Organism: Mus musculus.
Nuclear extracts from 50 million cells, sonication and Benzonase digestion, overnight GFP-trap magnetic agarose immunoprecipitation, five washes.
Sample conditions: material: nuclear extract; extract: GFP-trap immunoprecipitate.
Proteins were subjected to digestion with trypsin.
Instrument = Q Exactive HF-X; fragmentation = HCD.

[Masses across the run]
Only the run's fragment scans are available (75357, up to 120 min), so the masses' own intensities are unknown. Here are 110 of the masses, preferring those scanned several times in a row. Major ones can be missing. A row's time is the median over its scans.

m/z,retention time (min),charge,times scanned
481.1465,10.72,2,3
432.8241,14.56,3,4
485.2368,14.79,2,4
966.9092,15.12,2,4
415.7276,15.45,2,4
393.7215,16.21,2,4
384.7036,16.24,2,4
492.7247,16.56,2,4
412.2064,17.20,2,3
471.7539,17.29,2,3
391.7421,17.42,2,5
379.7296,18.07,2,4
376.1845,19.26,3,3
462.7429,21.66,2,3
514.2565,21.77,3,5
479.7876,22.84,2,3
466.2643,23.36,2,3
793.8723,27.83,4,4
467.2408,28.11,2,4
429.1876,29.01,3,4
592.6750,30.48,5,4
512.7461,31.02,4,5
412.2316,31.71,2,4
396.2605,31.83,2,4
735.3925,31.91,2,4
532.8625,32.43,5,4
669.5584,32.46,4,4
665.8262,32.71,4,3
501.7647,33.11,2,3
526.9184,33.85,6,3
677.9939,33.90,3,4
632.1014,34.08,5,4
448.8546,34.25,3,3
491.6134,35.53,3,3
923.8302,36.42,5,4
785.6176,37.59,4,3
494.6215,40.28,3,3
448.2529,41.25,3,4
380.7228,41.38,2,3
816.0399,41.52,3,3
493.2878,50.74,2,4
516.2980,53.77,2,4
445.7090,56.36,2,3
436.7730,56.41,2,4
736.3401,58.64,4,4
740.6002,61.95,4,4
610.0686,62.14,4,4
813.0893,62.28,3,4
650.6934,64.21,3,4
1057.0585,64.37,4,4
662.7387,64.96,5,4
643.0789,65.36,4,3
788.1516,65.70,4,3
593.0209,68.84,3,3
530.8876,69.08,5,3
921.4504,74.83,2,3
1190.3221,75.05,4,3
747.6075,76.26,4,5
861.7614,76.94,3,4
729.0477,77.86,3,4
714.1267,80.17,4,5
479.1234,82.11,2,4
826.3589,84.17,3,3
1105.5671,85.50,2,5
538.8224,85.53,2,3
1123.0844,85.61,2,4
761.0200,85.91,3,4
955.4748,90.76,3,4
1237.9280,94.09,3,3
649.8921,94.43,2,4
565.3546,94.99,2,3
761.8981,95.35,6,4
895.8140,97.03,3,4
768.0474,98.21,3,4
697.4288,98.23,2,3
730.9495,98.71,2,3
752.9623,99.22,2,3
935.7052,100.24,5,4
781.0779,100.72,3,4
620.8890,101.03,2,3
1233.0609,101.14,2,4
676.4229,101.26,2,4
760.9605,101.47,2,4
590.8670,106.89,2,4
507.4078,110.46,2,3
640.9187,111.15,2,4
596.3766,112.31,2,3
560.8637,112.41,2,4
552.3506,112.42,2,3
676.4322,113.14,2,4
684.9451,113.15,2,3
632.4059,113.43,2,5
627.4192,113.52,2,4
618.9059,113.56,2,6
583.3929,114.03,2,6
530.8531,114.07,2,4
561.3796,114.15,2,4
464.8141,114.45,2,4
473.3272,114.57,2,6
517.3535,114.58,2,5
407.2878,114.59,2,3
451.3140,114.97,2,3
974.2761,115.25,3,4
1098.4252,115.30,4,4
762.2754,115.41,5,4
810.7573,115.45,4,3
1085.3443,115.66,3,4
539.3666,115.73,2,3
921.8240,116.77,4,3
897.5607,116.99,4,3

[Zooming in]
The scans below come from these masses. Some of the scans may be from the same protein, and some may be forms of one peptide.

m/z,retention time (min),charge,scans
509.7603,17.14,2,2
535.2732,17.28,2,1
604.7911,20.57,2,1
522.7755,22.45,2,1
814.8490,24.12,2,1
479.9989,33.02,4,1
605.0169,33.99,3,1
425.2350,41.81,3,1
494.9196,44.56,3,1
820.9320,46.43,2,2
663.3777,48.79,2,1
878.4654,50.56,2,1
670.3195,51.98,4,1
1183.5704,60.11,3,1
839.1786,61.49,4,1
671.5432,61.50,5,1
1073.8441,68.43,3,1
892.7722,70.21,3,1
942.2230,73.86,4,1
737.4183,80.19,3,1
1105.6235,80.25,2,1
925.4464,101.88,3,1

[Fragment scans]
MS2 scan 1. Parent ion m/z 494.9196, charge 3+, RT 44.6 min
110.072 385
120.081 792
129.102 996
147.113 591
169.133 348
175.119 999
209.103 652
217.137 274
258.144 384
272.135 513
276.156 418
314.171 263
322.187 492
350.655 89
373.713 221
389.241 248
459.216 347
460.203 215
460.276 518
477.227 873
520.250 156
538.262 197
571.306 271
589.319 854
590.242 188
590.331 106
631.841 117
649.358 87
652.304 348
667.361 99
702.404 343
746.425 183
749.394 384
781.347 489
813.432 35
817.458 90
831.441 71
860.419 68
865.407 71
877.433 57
Identified fragments:
147.113,y1 +K
276.156,y2 +E
389.241,y3 +L
460.276,y4 +A
589.319,y5 +E
702.404,y6 +L
831.441,y7 +E
209.103,b2 +AH
322.187,b3 +L
538.262,b5 +SE
652.304,b6 +N
781.347,b7 +E
129.102,y1-H2O
258.144,y2-H2O
571.306,y5-H2O
813.432,y7-H2O
520.250,b5-H2O
314.171,internal-LEA
110.072,imm. H
Proposed peptides:
#1 AHLSENELEALEK (prob. 99%)
Source protein: RNA-binding protein 10 (Rbm10, Q99KG3)

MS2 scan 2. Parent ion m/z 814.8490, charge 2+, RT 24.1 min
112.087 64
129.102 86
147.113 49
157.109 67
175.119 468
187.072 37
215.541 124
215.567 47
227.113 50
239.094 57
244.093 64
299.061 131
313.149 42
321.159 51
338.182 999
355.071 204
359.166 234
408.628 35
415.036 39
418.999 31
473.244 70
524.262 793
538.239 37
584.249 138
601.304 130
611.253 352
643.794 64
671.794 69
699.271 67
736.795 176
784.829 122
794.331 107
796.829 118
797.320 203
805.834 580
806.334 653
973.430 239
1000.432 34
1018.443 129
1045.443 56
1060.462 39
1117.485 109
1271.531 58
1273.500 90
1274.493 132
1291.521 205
Identified fragments:
175.119,y1 +R
338.182,y2 +Y
584.249,y4 +MD
699.271,y5 +D
1018.443,y7 +YR
359.166,b3 +SRD
611.253,b5 +HD
1045.443,b8 +YRD
1291.521,b10 +MD
157.109,y1-H2O
321.159,y2-NH3
1000.432,y7-H2O
227.113,b2-NH3
1273.500,b10-H2O
1274.493,b10-NH3
805.834,precursor-H2O²⁺
806.334,precursor-NH3²⁺
112.087,imm. R-NH3
Proposed peptides:
#1 SRDHDYRDMDYR (prob. 98%)
Source protein: RNA-binding protein 10 (Rbm10, Q99KG3)

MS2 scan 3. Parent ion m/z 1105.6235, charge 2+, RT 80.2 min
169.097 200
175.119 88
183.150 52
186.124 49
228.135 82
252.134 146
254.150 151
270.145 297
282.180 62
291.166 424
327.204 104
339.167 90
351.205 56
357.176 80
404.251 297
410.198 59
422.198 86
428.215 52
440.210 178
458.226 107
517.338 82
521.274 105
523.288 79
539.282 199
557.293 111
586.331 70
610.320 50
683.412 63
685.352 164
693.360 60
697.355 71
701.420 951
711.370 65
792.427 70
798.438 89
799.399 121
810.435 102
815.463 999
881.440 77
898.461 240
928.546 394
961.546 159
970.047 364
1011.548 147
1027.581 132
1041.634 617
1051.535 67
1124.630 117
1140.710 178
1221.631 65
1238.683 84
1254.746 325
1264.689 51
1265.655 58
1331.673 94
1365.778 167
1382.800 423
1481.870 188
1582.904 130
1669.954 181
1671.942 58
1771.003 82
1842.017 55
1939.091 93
Identified fragments:
291.166,y3 +GSK
404.251,y4 +I
517.338,y5 +L
701.420,y7 +PS
815.463,y8 +N
928.546,y9 +I
1041.634,y10 +L
1140.710,y11 +V
1254.746,y12 +N
1382.800,y13 +Q
1481.870,y14 +V
1582.904,y15 +T
1669.954,y16 +S
1771.003,y17 +T
1842.017,y18 +A
1939.091,y19 +P
970.047,y19²⁺
683.412,y7-H2O
798.438,y8-NH3
1365.778,y13-NH3
961.546,y19-NH3²⁺
254.150,b3-H2O
351.205,b4-H2O
523.288,b6-H2O
610.320,b7-H2O
711.370,b8-H2O
810.435,b9-H2O
1264.689,b13-H2O
169.097,internal-PA
228.135,internal-VQ
252.134,internal-PAT-H2O
270.145,internal-PAT
282.180,internal-IPA
327.204,internal-NVL
357.176,internal-PATS
458.226,internal-PATST
557.293,internal-PATSTV
Proposed peptides:
#1 ASIPATSTVQNVLINPSLIGSK (prob. 99%)
Source protein: Transcription initiation factor TFIID subunit 9 (Taf9, Q8VI33)

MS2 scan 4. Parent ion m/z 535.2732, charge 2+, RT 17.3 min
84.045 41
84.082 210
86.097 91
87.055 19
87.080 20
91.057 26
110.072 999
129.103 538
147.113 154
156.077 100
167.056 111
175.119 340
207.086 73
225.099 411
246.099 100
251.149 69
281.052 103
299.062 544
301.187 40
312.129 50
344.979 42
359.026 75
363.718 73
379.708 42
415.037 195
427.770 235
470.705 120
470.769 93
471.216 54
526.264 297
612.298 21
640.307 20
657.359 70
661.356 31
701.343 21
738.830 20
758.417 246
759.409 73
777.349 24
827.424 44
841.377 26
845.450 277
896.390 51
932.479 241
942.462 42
Identified fragments:
175.119,y1 +R
661.356,y7
758.417,y8 +P
379.708,y8²⁺
845.450,y9 +S
932.479,y10 +S
225.099,b2 +HS
312.129,b3 +S
207.086,b2-H2O
526.264,precursor-H2O²⁺
110.072,imm. H
Proposed peptides:
#1 HSSPSGTVAAR (prob. 99%)
Source protein: Adenomatous polyposis coli protein (Apc, Q61315)

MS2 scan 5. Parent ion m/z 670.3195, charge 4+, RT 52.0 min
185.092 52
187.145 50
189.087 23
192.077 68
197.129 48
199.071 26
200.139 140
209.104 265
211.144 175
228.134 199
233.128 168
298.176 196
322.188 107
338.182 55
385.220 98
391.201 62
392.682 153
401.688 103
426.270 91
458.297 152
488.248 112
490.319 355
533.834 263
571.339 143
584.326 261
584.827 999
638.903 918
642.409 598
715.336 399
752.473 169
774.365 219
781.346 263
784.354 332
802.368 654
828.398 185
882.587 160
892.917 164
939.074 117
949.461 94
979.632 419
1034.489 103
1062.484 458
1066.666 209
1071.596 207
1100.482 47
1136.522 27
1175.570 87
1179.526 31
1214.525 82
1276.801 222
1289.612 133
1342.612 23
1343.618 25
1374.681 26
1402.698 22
Compared with scan 1, this peptide measures about 1195.51 Da heavier. The peaks in common include scan 1's b2, b3 and b7. Shifted by that mass: that scan's y1 to 1342.612 (y10 here).
Identified fragments:
338.182,y2 +YR
1100.482,y8
1214.525,y9 +N
1342.612,y10 +K
828.398,y13²⁺ +ALE
892.917,y14²⁺ +E
949.461,y15²⁺ +L
209.104,b2 +AH
322.188,b3 +L
781.346,b7
1062.484,y17-NH3²⁺
1343.618,y10 M+1
Proposed peptides:
#1 AHLSENELEALEKNDMEQMKYR (prob. 90%)
Source protein: RNA-binding protein 10 (Rbm10, Q99KG3)
Probable co-eluting peptide: RLDSENSPYLNLPISPPAKKPLTK, 4+, precursor 670.38. Ions: b3 385.220, y4 458.297, b6 715.336, b7 802.368, y9 979.632, y10 1066.666, b10 1175.570, y12 1276.801, b11 1289.612, b12 1402.698

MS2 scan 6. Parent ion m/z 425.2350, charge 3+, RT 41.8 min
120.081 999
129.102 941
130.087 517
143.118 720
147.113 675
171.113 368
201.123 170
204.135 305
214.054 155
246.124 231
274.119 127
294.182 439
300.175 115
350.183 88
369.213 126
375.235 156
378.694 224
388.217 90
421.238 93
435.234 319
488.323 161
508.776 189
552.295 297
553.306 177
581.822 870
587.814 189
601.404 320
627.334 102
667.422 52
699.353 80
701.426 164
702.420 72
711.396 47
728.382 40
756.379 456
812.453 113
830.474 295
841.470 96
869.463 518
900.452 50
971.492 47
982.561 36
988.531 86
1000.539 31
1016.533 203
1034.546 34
Identified fragments:
147.113,y1 +K
204.135,y2 +G
701.426,y6
830.474,y7 +E
508.776,y8²⁺ +W
552.295,y9²⁺ +S
587.814,y10²⁺ +A
171.113,b2 +VA
129.102,y1-H2O
130.087,y1-NH3
812.453,y7-H2O
143.118,a2
Proposed peptides:
#1 VASWELRVEGK (prob. 99%)
Source protein: SWI/SNF-related matrix-associated actin-dependent regulator of chromatin subfamily D member 2 (Smarcd2, Q99JR8)

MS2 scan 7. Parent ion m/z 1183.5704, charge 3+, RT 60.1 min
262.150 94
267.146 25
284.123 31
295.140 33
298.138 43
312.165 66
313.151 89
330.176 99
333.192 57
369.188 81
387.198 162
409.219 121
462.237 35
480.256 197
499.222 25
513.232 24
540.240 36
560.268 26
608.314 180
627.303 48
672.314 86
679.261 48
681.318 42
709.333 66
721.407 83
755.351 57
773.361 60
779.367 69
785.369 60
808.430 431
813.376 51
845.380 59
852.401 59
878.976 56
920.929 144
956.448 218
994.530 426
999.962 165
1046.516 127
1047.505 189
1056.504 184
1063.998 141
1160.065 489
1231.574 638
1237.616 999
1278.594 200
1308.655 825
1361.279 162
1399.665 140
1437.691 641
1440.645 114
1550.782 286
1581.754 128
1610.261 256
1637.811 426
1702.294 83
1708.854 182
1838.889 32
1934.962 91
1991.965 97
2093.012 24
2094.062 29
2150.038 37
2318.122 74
Identified fragments:
262.150,y2 +SR
409.219,y3 +F
480.256,y4 +A
608.314,y5 +Q
808.430,y7 +SL
994.530,y9 +SV
1237.616,y12 +GAD
1308.655,y13 +A
1437.691,y14 +E
1550.782,y15 +L
1637.811,y16 +S
1708.854,y17 +A
1991.965,y20 +GPE
2093.012,y21 +T
2150.038,y22 +G
2318.122,y24 +PA
1581.754,y33²⁺
1610.261,y34²⁺ +G
330.176,b3 +NSK
387.198,b4 +G
672.314,b7 +PGM
773.361,b8 +T
1231.574,b13
1399.665,b15 +PA
779.367,b17²⁺ +GT
920.929,b20²⁺ +GPE
956.448,b21²⁺ +A
999.962,b22²⁺ +S
1056.504,b23²⁺ +L
312.165,b3-H2O
313.151,b3-NH3
369.188,b4-H2O
755.351,b8-H2O
1047.505,b23-H2O²⁺
284.123,internal-DPA
298.138,internal-PEA
Proposed peptides:
#1 NSKGPGMTGTKGDPAGTGPEASLEAGADSVSLQAFSR (prob. 99%)
Source protein: RNA-binding protein 10 (Rbm10, Q99KG3)

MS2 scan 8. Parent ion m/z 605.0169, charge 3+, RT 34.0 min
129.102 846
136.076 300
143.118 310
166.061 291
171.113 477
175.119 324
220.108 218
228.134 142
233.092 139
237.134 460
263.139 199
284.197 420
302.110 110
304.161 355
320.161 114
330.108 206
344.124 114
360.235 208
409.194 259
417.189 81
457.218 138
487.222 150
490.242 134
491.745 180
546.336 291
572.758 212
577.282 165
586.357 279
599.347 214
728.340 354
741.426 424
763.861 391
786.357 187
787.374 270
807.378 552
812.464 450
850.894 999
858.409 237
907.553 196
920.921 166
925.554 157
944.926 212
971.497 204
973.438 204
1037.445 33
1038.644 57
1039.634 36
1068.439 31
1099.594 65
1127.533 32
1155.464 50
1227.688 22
Identified fragments:
586.357,y5
417.189,b3 +RME
787.374,b6 +IQE
858.409,b7 +A
971.497,b8 +I
1099.594,b9 +K
1227.688,b10 +K
129.102,y1-H2O
599.347,precursor-NH3³⁺
Proposed peptides:
#1 RMEIQEAIKKPLTQK (prob. 90%)
Source protein: SWI/SNF-related matrix-associated actin-dependent regulator of chromatin subfamily D member 2 (Smarcd2, Q99JR8)

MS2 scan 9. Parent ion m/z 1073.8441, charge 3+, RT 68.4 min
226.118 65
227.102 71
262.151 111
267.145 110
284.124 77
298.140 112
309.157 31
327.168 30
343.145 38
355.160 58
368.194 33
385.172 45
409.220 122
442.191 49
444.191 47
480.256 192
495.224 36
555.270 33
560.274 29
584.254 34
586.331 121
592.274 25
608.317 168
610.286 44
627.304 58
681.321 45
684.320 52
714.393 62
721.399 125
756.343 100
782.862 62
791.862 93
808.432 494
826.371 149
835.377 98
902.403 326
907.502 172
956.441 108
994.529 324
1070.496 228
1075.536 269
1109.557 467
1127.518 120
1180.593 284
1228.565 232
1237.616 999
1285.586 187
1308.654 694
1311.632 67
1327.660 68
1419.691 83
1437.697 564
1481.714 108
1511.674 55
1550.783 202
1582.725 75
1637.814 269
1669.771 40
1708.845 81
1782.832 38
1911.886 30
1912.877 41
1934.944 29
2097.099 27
Compared with scan 7, this peptide measures about 329.18 Da lighter. Recurring here: scan 7's y7, y9, y12, y13, y14, y15, y16 and y17. Shifted by that mass, divided by the ion's charge: that scan's b8 to 444.191 (b5 here), b13 to 902.403 (b10 here), b15 to 1070.496 (b12 here), b20²⁺ to 756.343 (b17²⁺ here), b21²⁺ to 791.862 (b18²⁺ here).
Identified fragments:
262.151,y2 +SR
409.220,y3 +F
480.256,y4 +A
608.317,y5 +Q
721.399,y6 +L
808.432,y7 +S
907.502,y8 +V
994.529,y9 +S
1109.557,y10 +D
1180.593,y11 +A
1237.616,y12 +G
1308.654,y13 +A
1437.697,y14 +E
1550.783,y15 +L
1637.814,y16 +S
1708.845,y17 +A
1934.944,y19 +PE
343.145,b4
444.191,b5 +T
902.403,b10
1070.496,b12 +PA
1127.518,b13 +G
1228.565,b14 +T
1285.586,b15 +G
1511.674,b17 +PE
756.343,b17²⁺
1582.725,b18 +A
791.862,b18²⁺
835.377,b19²⁺ +S
1782.832,b20 +L
1911.886,b21 +E
956.441,b21²⁺
1419.691,y14-H2O
584.254,b7-H2O
782.862,b18-H2O²⁺
826.371,b19-H2O²⁺
226.118,internal-PAG
227.102,internal-PE
284.124,internal-DPA
298.140,internal-PEA
327.168,internal-PAGT
355.160,internal-GPEA
385.172,internal-TGPE
1912.877,b21 M+1
Proposed peptides:
#1 GPGMTGTKGDPAGTGPEASLEAGADSVSLQAFSR (prob. 99%)
Source protein: RNA-binding protein 10 (Rbm10, Q99KG3)

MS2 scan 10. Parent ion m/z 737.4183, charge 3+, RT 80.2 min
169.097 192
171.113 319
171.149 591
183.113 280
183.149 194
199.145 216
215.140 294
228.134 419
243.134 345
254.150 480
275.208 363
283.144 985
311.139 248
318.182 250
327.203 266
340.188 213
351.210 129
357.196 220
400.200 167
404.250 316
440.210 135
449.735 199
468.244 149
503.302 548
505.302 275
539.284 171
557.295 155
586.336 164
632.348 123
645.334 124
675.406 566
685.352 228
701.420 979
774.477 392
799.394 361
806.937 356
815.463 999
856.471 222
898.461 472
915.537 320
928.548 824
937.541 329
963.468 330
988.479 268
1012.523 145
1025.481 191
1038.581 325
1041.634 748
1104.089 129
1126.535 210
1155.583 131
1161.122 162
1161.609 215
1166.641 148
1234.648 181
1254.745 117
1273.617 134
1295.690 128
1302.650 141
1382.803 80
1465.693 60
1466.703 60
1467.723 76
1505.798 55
The same neutral mass as scan 3, at another charge and at about the same time. The peaks in common include scan 3's y4, y7, y8, y9, y10, y12 and y13.
Identified fragments:
404.250,y4
701.420,y7 +PSL
351.210,y7²⁺
815.463,y8 +N
928.548,y9 +I
1041.634,y10 +L
1254.745,y12 +NV
1382.803,y13 +Q
254.150,b3-H2O
327.203,internal-NVL
557.295,internal-PATSTV
Proposed peptides:
#1 ASIPATSTVQNVLINPSLIGSK (prob. 90%)
Source protein: Transcription initiation factor TFIID subunit 9 (Taf9, Q8VI33)

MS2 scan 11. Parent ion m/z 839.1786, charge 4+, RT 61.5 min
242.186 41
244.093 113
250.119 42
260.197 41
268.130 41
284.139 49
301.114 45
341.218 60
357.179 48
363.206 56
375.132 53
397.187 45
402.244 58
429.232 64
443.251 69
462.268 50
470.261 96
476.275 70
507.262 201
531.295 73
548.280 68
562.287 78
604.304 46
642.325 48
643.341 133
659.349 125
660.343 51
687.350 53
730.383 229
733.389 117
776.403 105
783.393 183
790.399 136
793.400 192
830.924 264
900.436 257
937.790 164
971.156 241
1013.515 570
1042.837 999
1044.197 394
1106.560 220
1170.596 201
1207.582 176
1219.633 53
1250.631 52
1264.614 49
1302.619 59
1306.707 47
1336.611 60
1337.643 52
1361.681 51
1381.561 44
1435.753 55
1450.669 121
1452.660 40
Identified fragments:
402.244,y4
531.295,y5 +E
659.349,y6 +Q
730.383,y7 +A
1013.515,y9 +PW
507.262,y9²⁺
937.790,y24³⁺
1042.837,y27³⁺ +TDV
443.251,b4
1106.560,b19²⁺
1170.596,b20²⁺ +Q
642.325,y6-NH3
357.179,y7-NH3²⁺
562.287,y10-H2O²⁺
284.139,internal-PW
429.232,internal-ITDV
Proposed peptides:
#1 IITDVIGNPEEERRAAFYHQPWAQEAVGR picked at isotope +1 (prob. 90%)
Source protein: SWI/SNF-related matrix-associated actin-dependent regulator of chromatin subfamily D member 2 (Smarcd2, Q99JR8)

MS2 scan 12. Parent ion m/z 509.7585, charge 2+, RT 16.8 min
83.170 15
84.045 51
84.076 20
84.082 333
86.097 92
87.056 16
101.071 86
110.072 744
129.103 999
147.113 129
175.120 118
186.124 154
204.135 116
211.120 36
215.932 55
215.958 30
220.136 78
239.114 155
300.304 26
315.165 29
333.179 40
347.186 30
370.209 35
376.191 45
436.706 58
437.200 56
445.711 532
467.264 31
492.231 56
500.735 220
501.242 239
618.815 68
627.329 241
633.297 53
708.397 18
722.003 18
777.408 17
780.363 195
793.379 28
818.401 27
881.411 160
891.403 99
Identified fragments: nothing assigned
Proposed peptides: none found

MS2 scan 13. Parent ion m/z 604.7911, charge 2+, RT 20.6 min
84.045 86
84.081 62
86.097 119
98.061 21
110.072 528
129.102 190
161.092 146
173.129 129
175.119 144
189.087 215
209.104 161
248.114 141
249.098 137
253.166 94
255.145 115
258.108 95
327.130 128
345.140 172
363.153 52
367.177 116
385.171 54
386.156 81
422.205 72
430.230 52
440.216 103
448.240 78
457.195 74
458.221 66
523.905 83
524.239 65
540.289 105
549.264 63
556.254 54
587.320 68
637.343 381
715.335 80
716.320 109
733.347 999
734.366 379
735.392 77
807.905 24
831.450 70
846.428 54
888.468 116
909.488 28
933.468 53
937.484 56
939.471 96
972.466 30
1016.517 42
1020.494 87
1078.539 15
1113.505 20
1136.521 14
Identified fragments:
549.264,y6
733.347,y8 +PS
367.177,y8²⁺
846.428,y9 +L
933.468,y10 +S
1020.494,y11 +S
189.087,b2 +TS
363.153,b4 +SS
129.102,y1-H2O
715.335,y8-H2O
716.320,y8-NH3
258.108,b3-H2O
345.140,b4-H2O
458.221,b5-H2O
161.092,a2
84.081,imm. K-NH3
86.097,imm. L/I
Proposed peptides:
#1 TSSSLPSGSSNGK (prob. 90%)
Source protein: Integrator complex subunit 12 (Ints12, Q9D168)

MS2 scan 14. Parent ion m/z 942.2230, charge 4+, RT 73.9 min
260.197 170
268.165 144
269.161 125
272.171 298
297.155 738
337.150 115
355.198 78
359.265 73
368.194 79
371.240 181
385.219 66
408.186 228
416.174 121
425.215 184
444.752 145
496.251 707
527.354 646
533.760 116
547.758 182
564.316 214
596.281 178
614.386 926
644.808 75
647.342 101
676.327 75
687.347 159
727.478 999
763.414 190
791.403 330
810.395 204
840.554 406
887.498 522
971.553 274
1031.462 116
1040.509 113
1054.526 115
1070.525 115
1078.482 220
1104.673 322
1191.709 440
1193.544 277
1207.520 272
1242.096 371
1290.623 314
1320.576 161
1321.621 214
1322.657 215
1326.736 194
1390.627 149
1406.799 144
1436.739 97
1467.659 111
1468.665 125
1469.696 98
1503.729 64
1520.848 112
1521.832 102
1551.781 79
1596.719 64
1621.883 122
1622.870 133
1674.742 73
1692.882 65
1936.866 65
Identified fragments:
260.197,y2 +LK
359.265,y3 +V
527.354,y5 +PA
614.386,y6 +S
727.478,y7 +I
840.554,y8 +I
1104.673,y10 +YT
1191.709,y11 +S
1406.799,y13 +SQ
1520.848,y14 +N
1621.883,y15 +T
297.155,b3 +AQP
425.215,b5 +GA
496.251,b6 +A
763.414,b9 +PGL
1054.526,b11 +YQ
1469.696,b15
337.150,b4-NH3
408.186,b5-NH3
1322.657,b14-H2O
1596.719,b17-NH3
269.161,a3
268.165,internal-PGL
355.198,internal-SPAV
687.347,internal-PGLYQQ
Proposed peptides:
#1 AQPGAAPGLYQQSAEGSSGQSTATNSQSYTIISPAVLK (prob. 90%)
Source protein: RNA-binding protein 10 (Rbm10, Q99KG3)
Probable co-eluting peptide: ASQEFLEDGDPDGLFSR, 2+, precursor 941.93. Ions: b6 676.327, y7 791.403, y10 1078.482, y11 1207.520

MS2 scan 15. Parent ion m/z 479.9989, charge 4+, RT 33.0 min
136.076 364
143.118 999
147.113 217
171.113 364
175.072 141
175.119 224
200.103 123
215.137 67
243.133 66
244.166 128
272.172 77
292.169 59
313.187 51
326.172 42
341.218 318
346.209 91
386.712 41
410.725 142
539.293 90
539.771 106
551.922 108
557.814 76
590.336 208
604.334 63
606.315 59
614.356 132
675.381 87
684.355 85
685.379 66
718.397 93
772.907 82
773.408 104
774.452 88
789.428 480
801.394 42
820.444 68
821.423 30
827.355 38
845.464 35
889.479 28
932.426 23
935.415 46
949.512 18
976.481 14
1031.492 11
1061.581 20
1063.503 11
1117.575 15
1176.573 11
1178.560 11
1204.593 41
Identified fragments:
147.113,y1 +K
244.166,y2 +P
341.218,y3 +P
684.355,y6 +DVE
772.907,y13²⁺
171.113,b2 +GI
143.118,a2
175.072,internal-SS
326.172,internal-VEP
136.076,imm. Y
773.408,y13²⁺ M+1
Proposed peptides:
#1 GIDSSYRPTQKDVEPPK (prob. 90%)
Source protein: Integrator complex subunit 12 (Ints12, Q9D168)

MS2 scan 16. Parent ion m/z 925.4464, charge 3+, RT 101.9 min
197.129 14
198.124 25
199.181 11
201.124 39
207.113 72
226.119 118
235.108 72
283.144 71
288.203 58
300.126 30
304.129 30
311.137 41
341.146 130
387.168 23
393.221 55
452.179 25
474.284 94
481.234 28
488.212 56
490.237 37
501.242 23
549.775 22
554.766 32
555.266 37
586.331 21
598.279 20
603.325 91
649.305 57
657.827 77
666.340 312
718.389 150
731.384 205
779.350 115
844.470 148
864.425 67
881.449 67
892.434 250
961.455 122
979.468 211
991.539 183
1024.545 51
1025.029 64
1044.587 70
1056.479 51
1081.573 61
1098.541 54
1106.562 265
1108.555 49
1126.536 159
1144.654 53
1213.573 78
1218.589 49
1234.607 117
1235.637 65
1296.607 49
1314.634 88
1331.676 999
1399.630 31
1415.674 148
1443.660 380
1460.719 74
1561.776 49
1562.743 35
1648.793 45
Identified fragments:
288.203,y2 +LR
474.284,y3 +W
603.325,y4 +E
731.384,y5 +Q
844.470,y6 +I
991.539,y7 +F
1106.562,y8 +D
1331.676,y10 +PQ
666.340,y10²⁺
1460.719,y11 +E
1561.776,y12 +T
1648.793,y13 +S
501.242,b4
779.350,b6 +FM
892.434,b7 +L
979.468,b8 +S
490.237,b8²⁺
1126.536,b9 +F
1213.573,b10 +S
1443.660,b12 +TE
657.827,y10-NH3²⁺
961.455,b8-H2O
481.234,b8-H2O²⁺
554.766,b9-H2O²⁺
598.279,b10-H2O²⁺
1296.607,b11-H2O
1098.541,a9
198.124,internal-PQ-CO
201.124,internal-LS
207.113,internal-SF-CO
226.119,internal-PQ
235.108,internal-SF
341.146,internal-PQD
488.212,internal-PQDF
555.266,b9-H2O²⁺ M+1
Proposed peptides:
#1 TQRDFMLSFSTEPQDFIQEWLR (prob. 99%)
Source protein: SWI/SNF-related matrix-associated actin-dependent regulator of chromatin subfamily D member 2 (Smarcd2, Q99JR8)

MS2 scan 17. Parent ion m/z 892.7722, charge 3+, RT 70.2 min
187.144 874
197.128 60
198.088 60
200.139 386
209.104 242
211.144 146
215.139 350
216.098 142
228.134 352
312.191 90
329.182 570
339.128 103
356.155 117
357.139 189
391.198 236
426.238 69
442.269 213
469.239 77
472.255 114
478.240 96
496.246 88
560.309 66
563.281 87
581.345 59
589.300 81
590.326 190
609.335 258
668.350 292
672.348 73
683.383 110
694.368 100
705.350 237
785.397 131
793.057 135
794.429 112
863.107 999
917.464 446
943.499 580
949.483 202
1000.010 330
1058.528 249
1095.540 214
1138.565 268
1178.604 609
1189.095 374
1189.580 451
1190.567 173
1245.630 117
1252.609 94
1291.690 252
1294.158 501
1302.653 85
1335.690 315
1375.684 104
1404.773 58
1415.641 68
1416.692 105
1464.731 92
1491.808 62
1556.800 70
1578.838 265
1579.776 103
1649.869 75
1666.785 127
Identified fragments:
683.383,y6
943.499,y8 +PY
472.255,y8²⁺
1058.528,y9 +D
1189.580,y10 +M
1302.653,y11 +L
1416.692,y12 +N
1579.776,y13 +Y
1666.785,y14 +S
1095.540,y20²⁺
216.098,b2 +QS
442.269,y4-NH3
1178.604,y22-H2O²⁺
198.088,b2-H2O
356.155,b4-H2O
357.139,b4-NH3
469.239,b5-H2O
329.182,internal-QLS
391.198,internal-YNL
Proposed peptides:
#1 QSSALGPAGQLSYNLMDPYSHQALK (prob. 90%)
Source protein: Histone lysine demethylase PHF8 (Phf8, Q80TJ7)

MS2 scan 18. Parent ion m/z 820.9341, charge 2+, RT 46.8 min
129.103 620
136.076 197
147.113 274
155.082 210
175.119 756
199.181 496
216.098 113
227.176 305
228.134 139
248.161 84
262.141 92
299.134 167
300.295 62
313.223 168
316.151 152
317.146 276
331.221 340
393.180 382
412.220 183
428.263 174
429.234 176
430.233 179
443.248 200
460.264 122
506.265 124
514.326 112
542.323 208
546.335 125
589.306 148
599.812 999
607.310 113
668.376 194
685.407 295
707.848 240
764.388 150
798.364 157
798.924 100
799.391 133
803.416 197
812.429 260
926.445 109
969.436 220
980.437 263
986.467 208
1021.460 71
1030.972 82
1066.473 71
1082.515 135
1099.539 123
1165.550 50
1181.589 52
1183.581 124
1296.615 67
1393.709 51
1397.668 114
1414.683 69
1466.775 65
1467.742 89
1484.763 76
Identified fragments:
175.119,y1 +R
331.221,y2 +R
460.264,y3 +E
589.306,y4 +E
986.467,y8
1099.539,y9 +I
599.812,y10²⁺ +V
1414.683,y12 +TD
707.848,y12²⁺
764.388,y13²⁺ +I
227.176,b2 +II
443.248,b4 +TD
542.323,b5 +V
1181.589,b11
798.364,y6-NH3
969.436,y8-NH3
1082.515,y9-NH3
1296.615,y11-NH3
1397.668,y12-NH3
199.181,a2
514.326,a5
812.429,precursor-NH3²⁺
316.151,internal-TDV
429.234,internal-ITDV
Proposed peptides:
#1 IITDVIGNPEEERR (prob. 99%)
Source protein: SWI/SNF-related matrix-associated actin-dependent regulator of chromatin subfamily D member 2 (Smarcd2, Q99JR8)

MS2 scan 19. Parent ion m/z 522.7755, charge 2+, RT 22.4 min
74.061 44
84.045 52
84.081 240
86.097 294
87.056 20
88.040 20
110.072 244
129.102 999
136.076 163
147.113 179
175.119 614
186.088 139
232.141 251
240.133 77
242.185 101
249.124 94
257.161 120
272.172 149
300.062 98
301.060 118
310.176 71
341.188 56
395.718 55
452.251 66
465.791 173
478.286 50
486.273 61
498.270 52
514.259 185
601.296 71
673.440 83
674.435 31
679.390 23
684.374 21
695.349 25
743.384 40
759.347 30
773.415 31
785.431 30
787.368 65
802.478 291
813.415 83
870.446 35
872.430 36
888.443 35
Identified fragments:
175.119,y1 +R
232.141,y2 +G
773.415,y7
888.443,y8 +D
486.273,b4
684.374,b6 +PT
813.415,b7 +E
870.446,b8 +G
514.259,precursor-NH3²⁺
74.061,imm. T
84.045,imm. E-H2O
86.097,imm. L/I
88.040,imm. D
Proposed peptides:
#1 RDTIPTEGR (prob. 99%)
Source protein: Adenomatous polyposis coli protein (Apc, Q61315)

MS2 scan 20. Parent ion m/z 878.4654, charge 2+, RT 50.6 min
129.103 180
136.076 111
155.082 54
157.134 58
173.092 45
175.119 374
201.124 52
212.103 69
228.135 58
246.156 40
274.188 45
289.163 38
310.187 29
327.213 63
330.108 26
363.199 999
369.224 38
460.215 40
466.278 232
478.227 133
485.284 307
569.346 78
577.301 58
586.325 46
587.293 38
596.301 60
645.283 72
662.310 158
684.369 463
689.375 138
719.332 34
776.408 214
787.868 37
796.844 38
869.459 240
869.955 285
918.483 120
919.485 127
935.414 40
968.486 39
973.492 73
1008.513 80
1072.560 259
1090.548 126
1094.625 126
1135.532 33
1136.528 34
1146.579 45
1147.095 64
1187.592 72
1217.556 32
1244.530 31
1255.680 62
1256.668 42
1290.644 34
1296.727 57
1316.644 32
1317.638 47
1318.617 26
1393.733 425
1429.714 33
Identified fragments:
175.119,y1 +R
363.199,y3 +ST
478.227,y4 +D
662.310,y6 +PS
973.492,y9 +TPI
1072.560,y10 +V
1187.592,y11 +D
1316.644,y12 +E
1429.714,y13 +I
327.213,b3 +IGR
569.346,b5 +IE
684.369,b6 +D
1094.625,b10
1393.733,b13 +PSD
460.215,y4-H2O
645.283,y6-NH3
310.187,b3-NH3
869.459,precursor-H2O²⁺
869.955,precursor-NH3²⁺
201.124,internal-VT
1317.638,y12 M+1
Proposed peptides:
#1 IGRIEDVTPIPSDSTR (prob. 99%)
Source protein: Small ribosomal subunit protein uS11 (Rps14, P62264)

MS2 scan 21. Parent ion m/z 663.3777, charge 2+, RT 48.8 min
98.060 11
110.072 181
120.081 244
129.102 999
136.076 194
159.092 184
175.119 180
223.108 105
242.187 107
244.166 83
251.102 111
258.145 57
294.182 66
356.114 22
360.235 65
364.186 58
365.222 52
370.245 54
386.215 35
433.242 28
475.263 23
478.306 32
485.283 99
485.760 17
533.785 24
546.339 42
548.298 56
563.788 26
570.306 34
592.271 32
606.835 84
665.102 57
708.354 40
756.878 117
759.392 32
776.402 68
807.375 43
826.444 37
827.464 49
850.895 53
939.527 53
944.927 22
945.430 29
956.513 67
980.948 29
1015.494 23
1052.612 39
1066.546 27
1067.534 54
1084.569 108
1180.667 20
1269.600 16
Identified fragments:
294.182,y2 +FK
365.222,y3 +A
478.306,y4 +L
827.464,y7 +TTF
956.513,y8 +E
1084.569,y9 +Q
606.835,y10²⁺ +K
242.187,b2 +LK
370.245,b3 +Q
129.102,y1-H2O
1066.546,y9-H2O
1067.534,y9-NH3
533.785,y9-H2O²⁺
433.242,internal-TFLA
120.081,imm. F
Proposed peptides:
#1 LKQETTFLAFK (prob. 99%)
Source protein: Integrator complex subunit 12 (Ints12, Q9D168)

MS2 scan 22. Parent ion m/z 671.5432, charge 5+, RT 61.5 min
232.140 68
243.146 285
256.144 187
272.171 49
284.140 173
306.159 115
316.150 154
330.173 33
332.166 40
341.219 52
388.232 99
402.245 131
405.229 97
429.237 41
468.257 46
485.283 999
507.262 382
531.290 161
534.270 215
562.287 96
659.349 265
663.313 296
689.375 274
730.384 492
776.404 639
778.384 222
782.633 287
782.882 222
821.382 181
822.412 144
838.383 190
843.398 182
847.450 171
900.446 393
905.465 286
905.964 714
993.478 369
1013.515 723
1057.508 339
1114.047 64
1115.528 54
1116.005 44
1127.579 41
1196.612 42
Identified fragments:
232.140,y2 +GR
402.245,y4 +AV
531.290,y5 +E
659.349,y6 +Q
330.173,y6²⁺
730.384,y7 +A
1013.515,y9 +PW
507.262,y9²⁺
847.450,b15²⁺
562.287,y10-H2O²⁺
316.150,internal-TDV
429.237,internal-ITDV
Proposed peptides:
#1 IITDVIGNPEEERRAAFYHQPWAQEAVGR picked at isotope +1 (prob. 90%)
Source protein: SWI/SNF-related matrix-associated actin-dependent regulator of chromatin subfamily D member 2 (Smarcd2, Q99JR8)

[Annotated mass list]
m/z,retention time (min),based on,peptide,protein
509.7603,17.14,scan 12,unknown,-
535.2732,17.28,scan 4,HSSPSGTVAAR,Apc
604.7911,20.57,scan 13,TSSSLPSGSSNGK,Ints12
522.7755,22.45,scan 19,RDTIPTEGR,Apc
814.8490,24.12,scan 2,SRDHDYRDMDYR,Rbm10
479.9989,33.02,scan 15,GIDSSYRPTQKDVEPPK,Ints12
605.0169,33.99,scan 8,RMEIQEAIKKPLTQK,Smarcd2
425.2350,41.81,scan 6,VASWELRVEGK,Smarcd2
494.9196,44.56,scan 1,AHLSENELEALEK,Rbm10
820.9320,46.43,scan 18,IITDVIGNPEEERR,Smarcd2
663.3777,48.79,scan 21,LKQETTFLAFK,Ints12
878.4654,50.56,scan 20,IGRIEDVTPIPSDSTR,Rps14
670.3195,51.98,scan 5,AHLSENELEALEKNDMEQMKYR,Rbm10
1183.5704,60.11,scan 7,NSKGPGMTGTKGDPAGTGPEASLEAGADSVSLQAFSR,Rbm10
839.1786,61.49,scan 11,IITDVIGNPEEERRAAFYHQPWAQEAVGR picked at isotope +1,Smarcd2
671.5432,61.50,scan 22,IITDVIGNPEEERRAAFYHQPWAQEAVGR picked at isotope +1,Smarcd2
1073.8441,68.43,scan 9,GPGMTGTKGDPAGTGPEASLEAGADSVSLQAFSR,Rbm10
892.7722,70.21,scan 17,QSSALGPAGQLSYNLMDPYSHQALK,Phf8
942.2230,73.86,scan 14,AQPGAAPGLYQQSAEGSSGQSTATNSQSYTIISPAVLK,Rbm10
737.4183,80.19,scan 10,ASIPATSTVQNVLINPSLIGSK,Taf9
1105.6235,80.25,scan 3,ASIPATSTVQNVLINPSLIGSK,Taf9
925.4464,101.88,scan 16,TQRDFMLSFSTEPQDFIQEWLR,Smarcd2

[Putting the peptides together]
- Scans 1, 2, 5, 7, 9 and 14: 6 peptides of RNA-binding protein 10 (Rbm10, Q99KG3). These scans cover residues 31-42, 461-535 and 794-815 of its 930 residues.
- Scans 4 and 19: 2 peptides of Adenomatous polyposis coli protein (Apc, Q61315). These scans cover residues 1685-1693 and 2772-2782 of its 2845 residues.
- Scans 6, 8, 11, 16, 18 and 22: 5 peptides of SWI/SNF-related matrix-associated actin-dependent regulator of chromatin subfamily D member 2 (Smarcd2, Q99JR8). These scans cover residues 177-191, 227-237, 452-473 and 481-509 of its 531 residues.
- Scans 13, 15 and 21: 3 peptides of Integrator complex subunit 12 (Ints12, Q9D168). These scans cover residues 42-58, 73-85 and 252-262 of its 461 residues.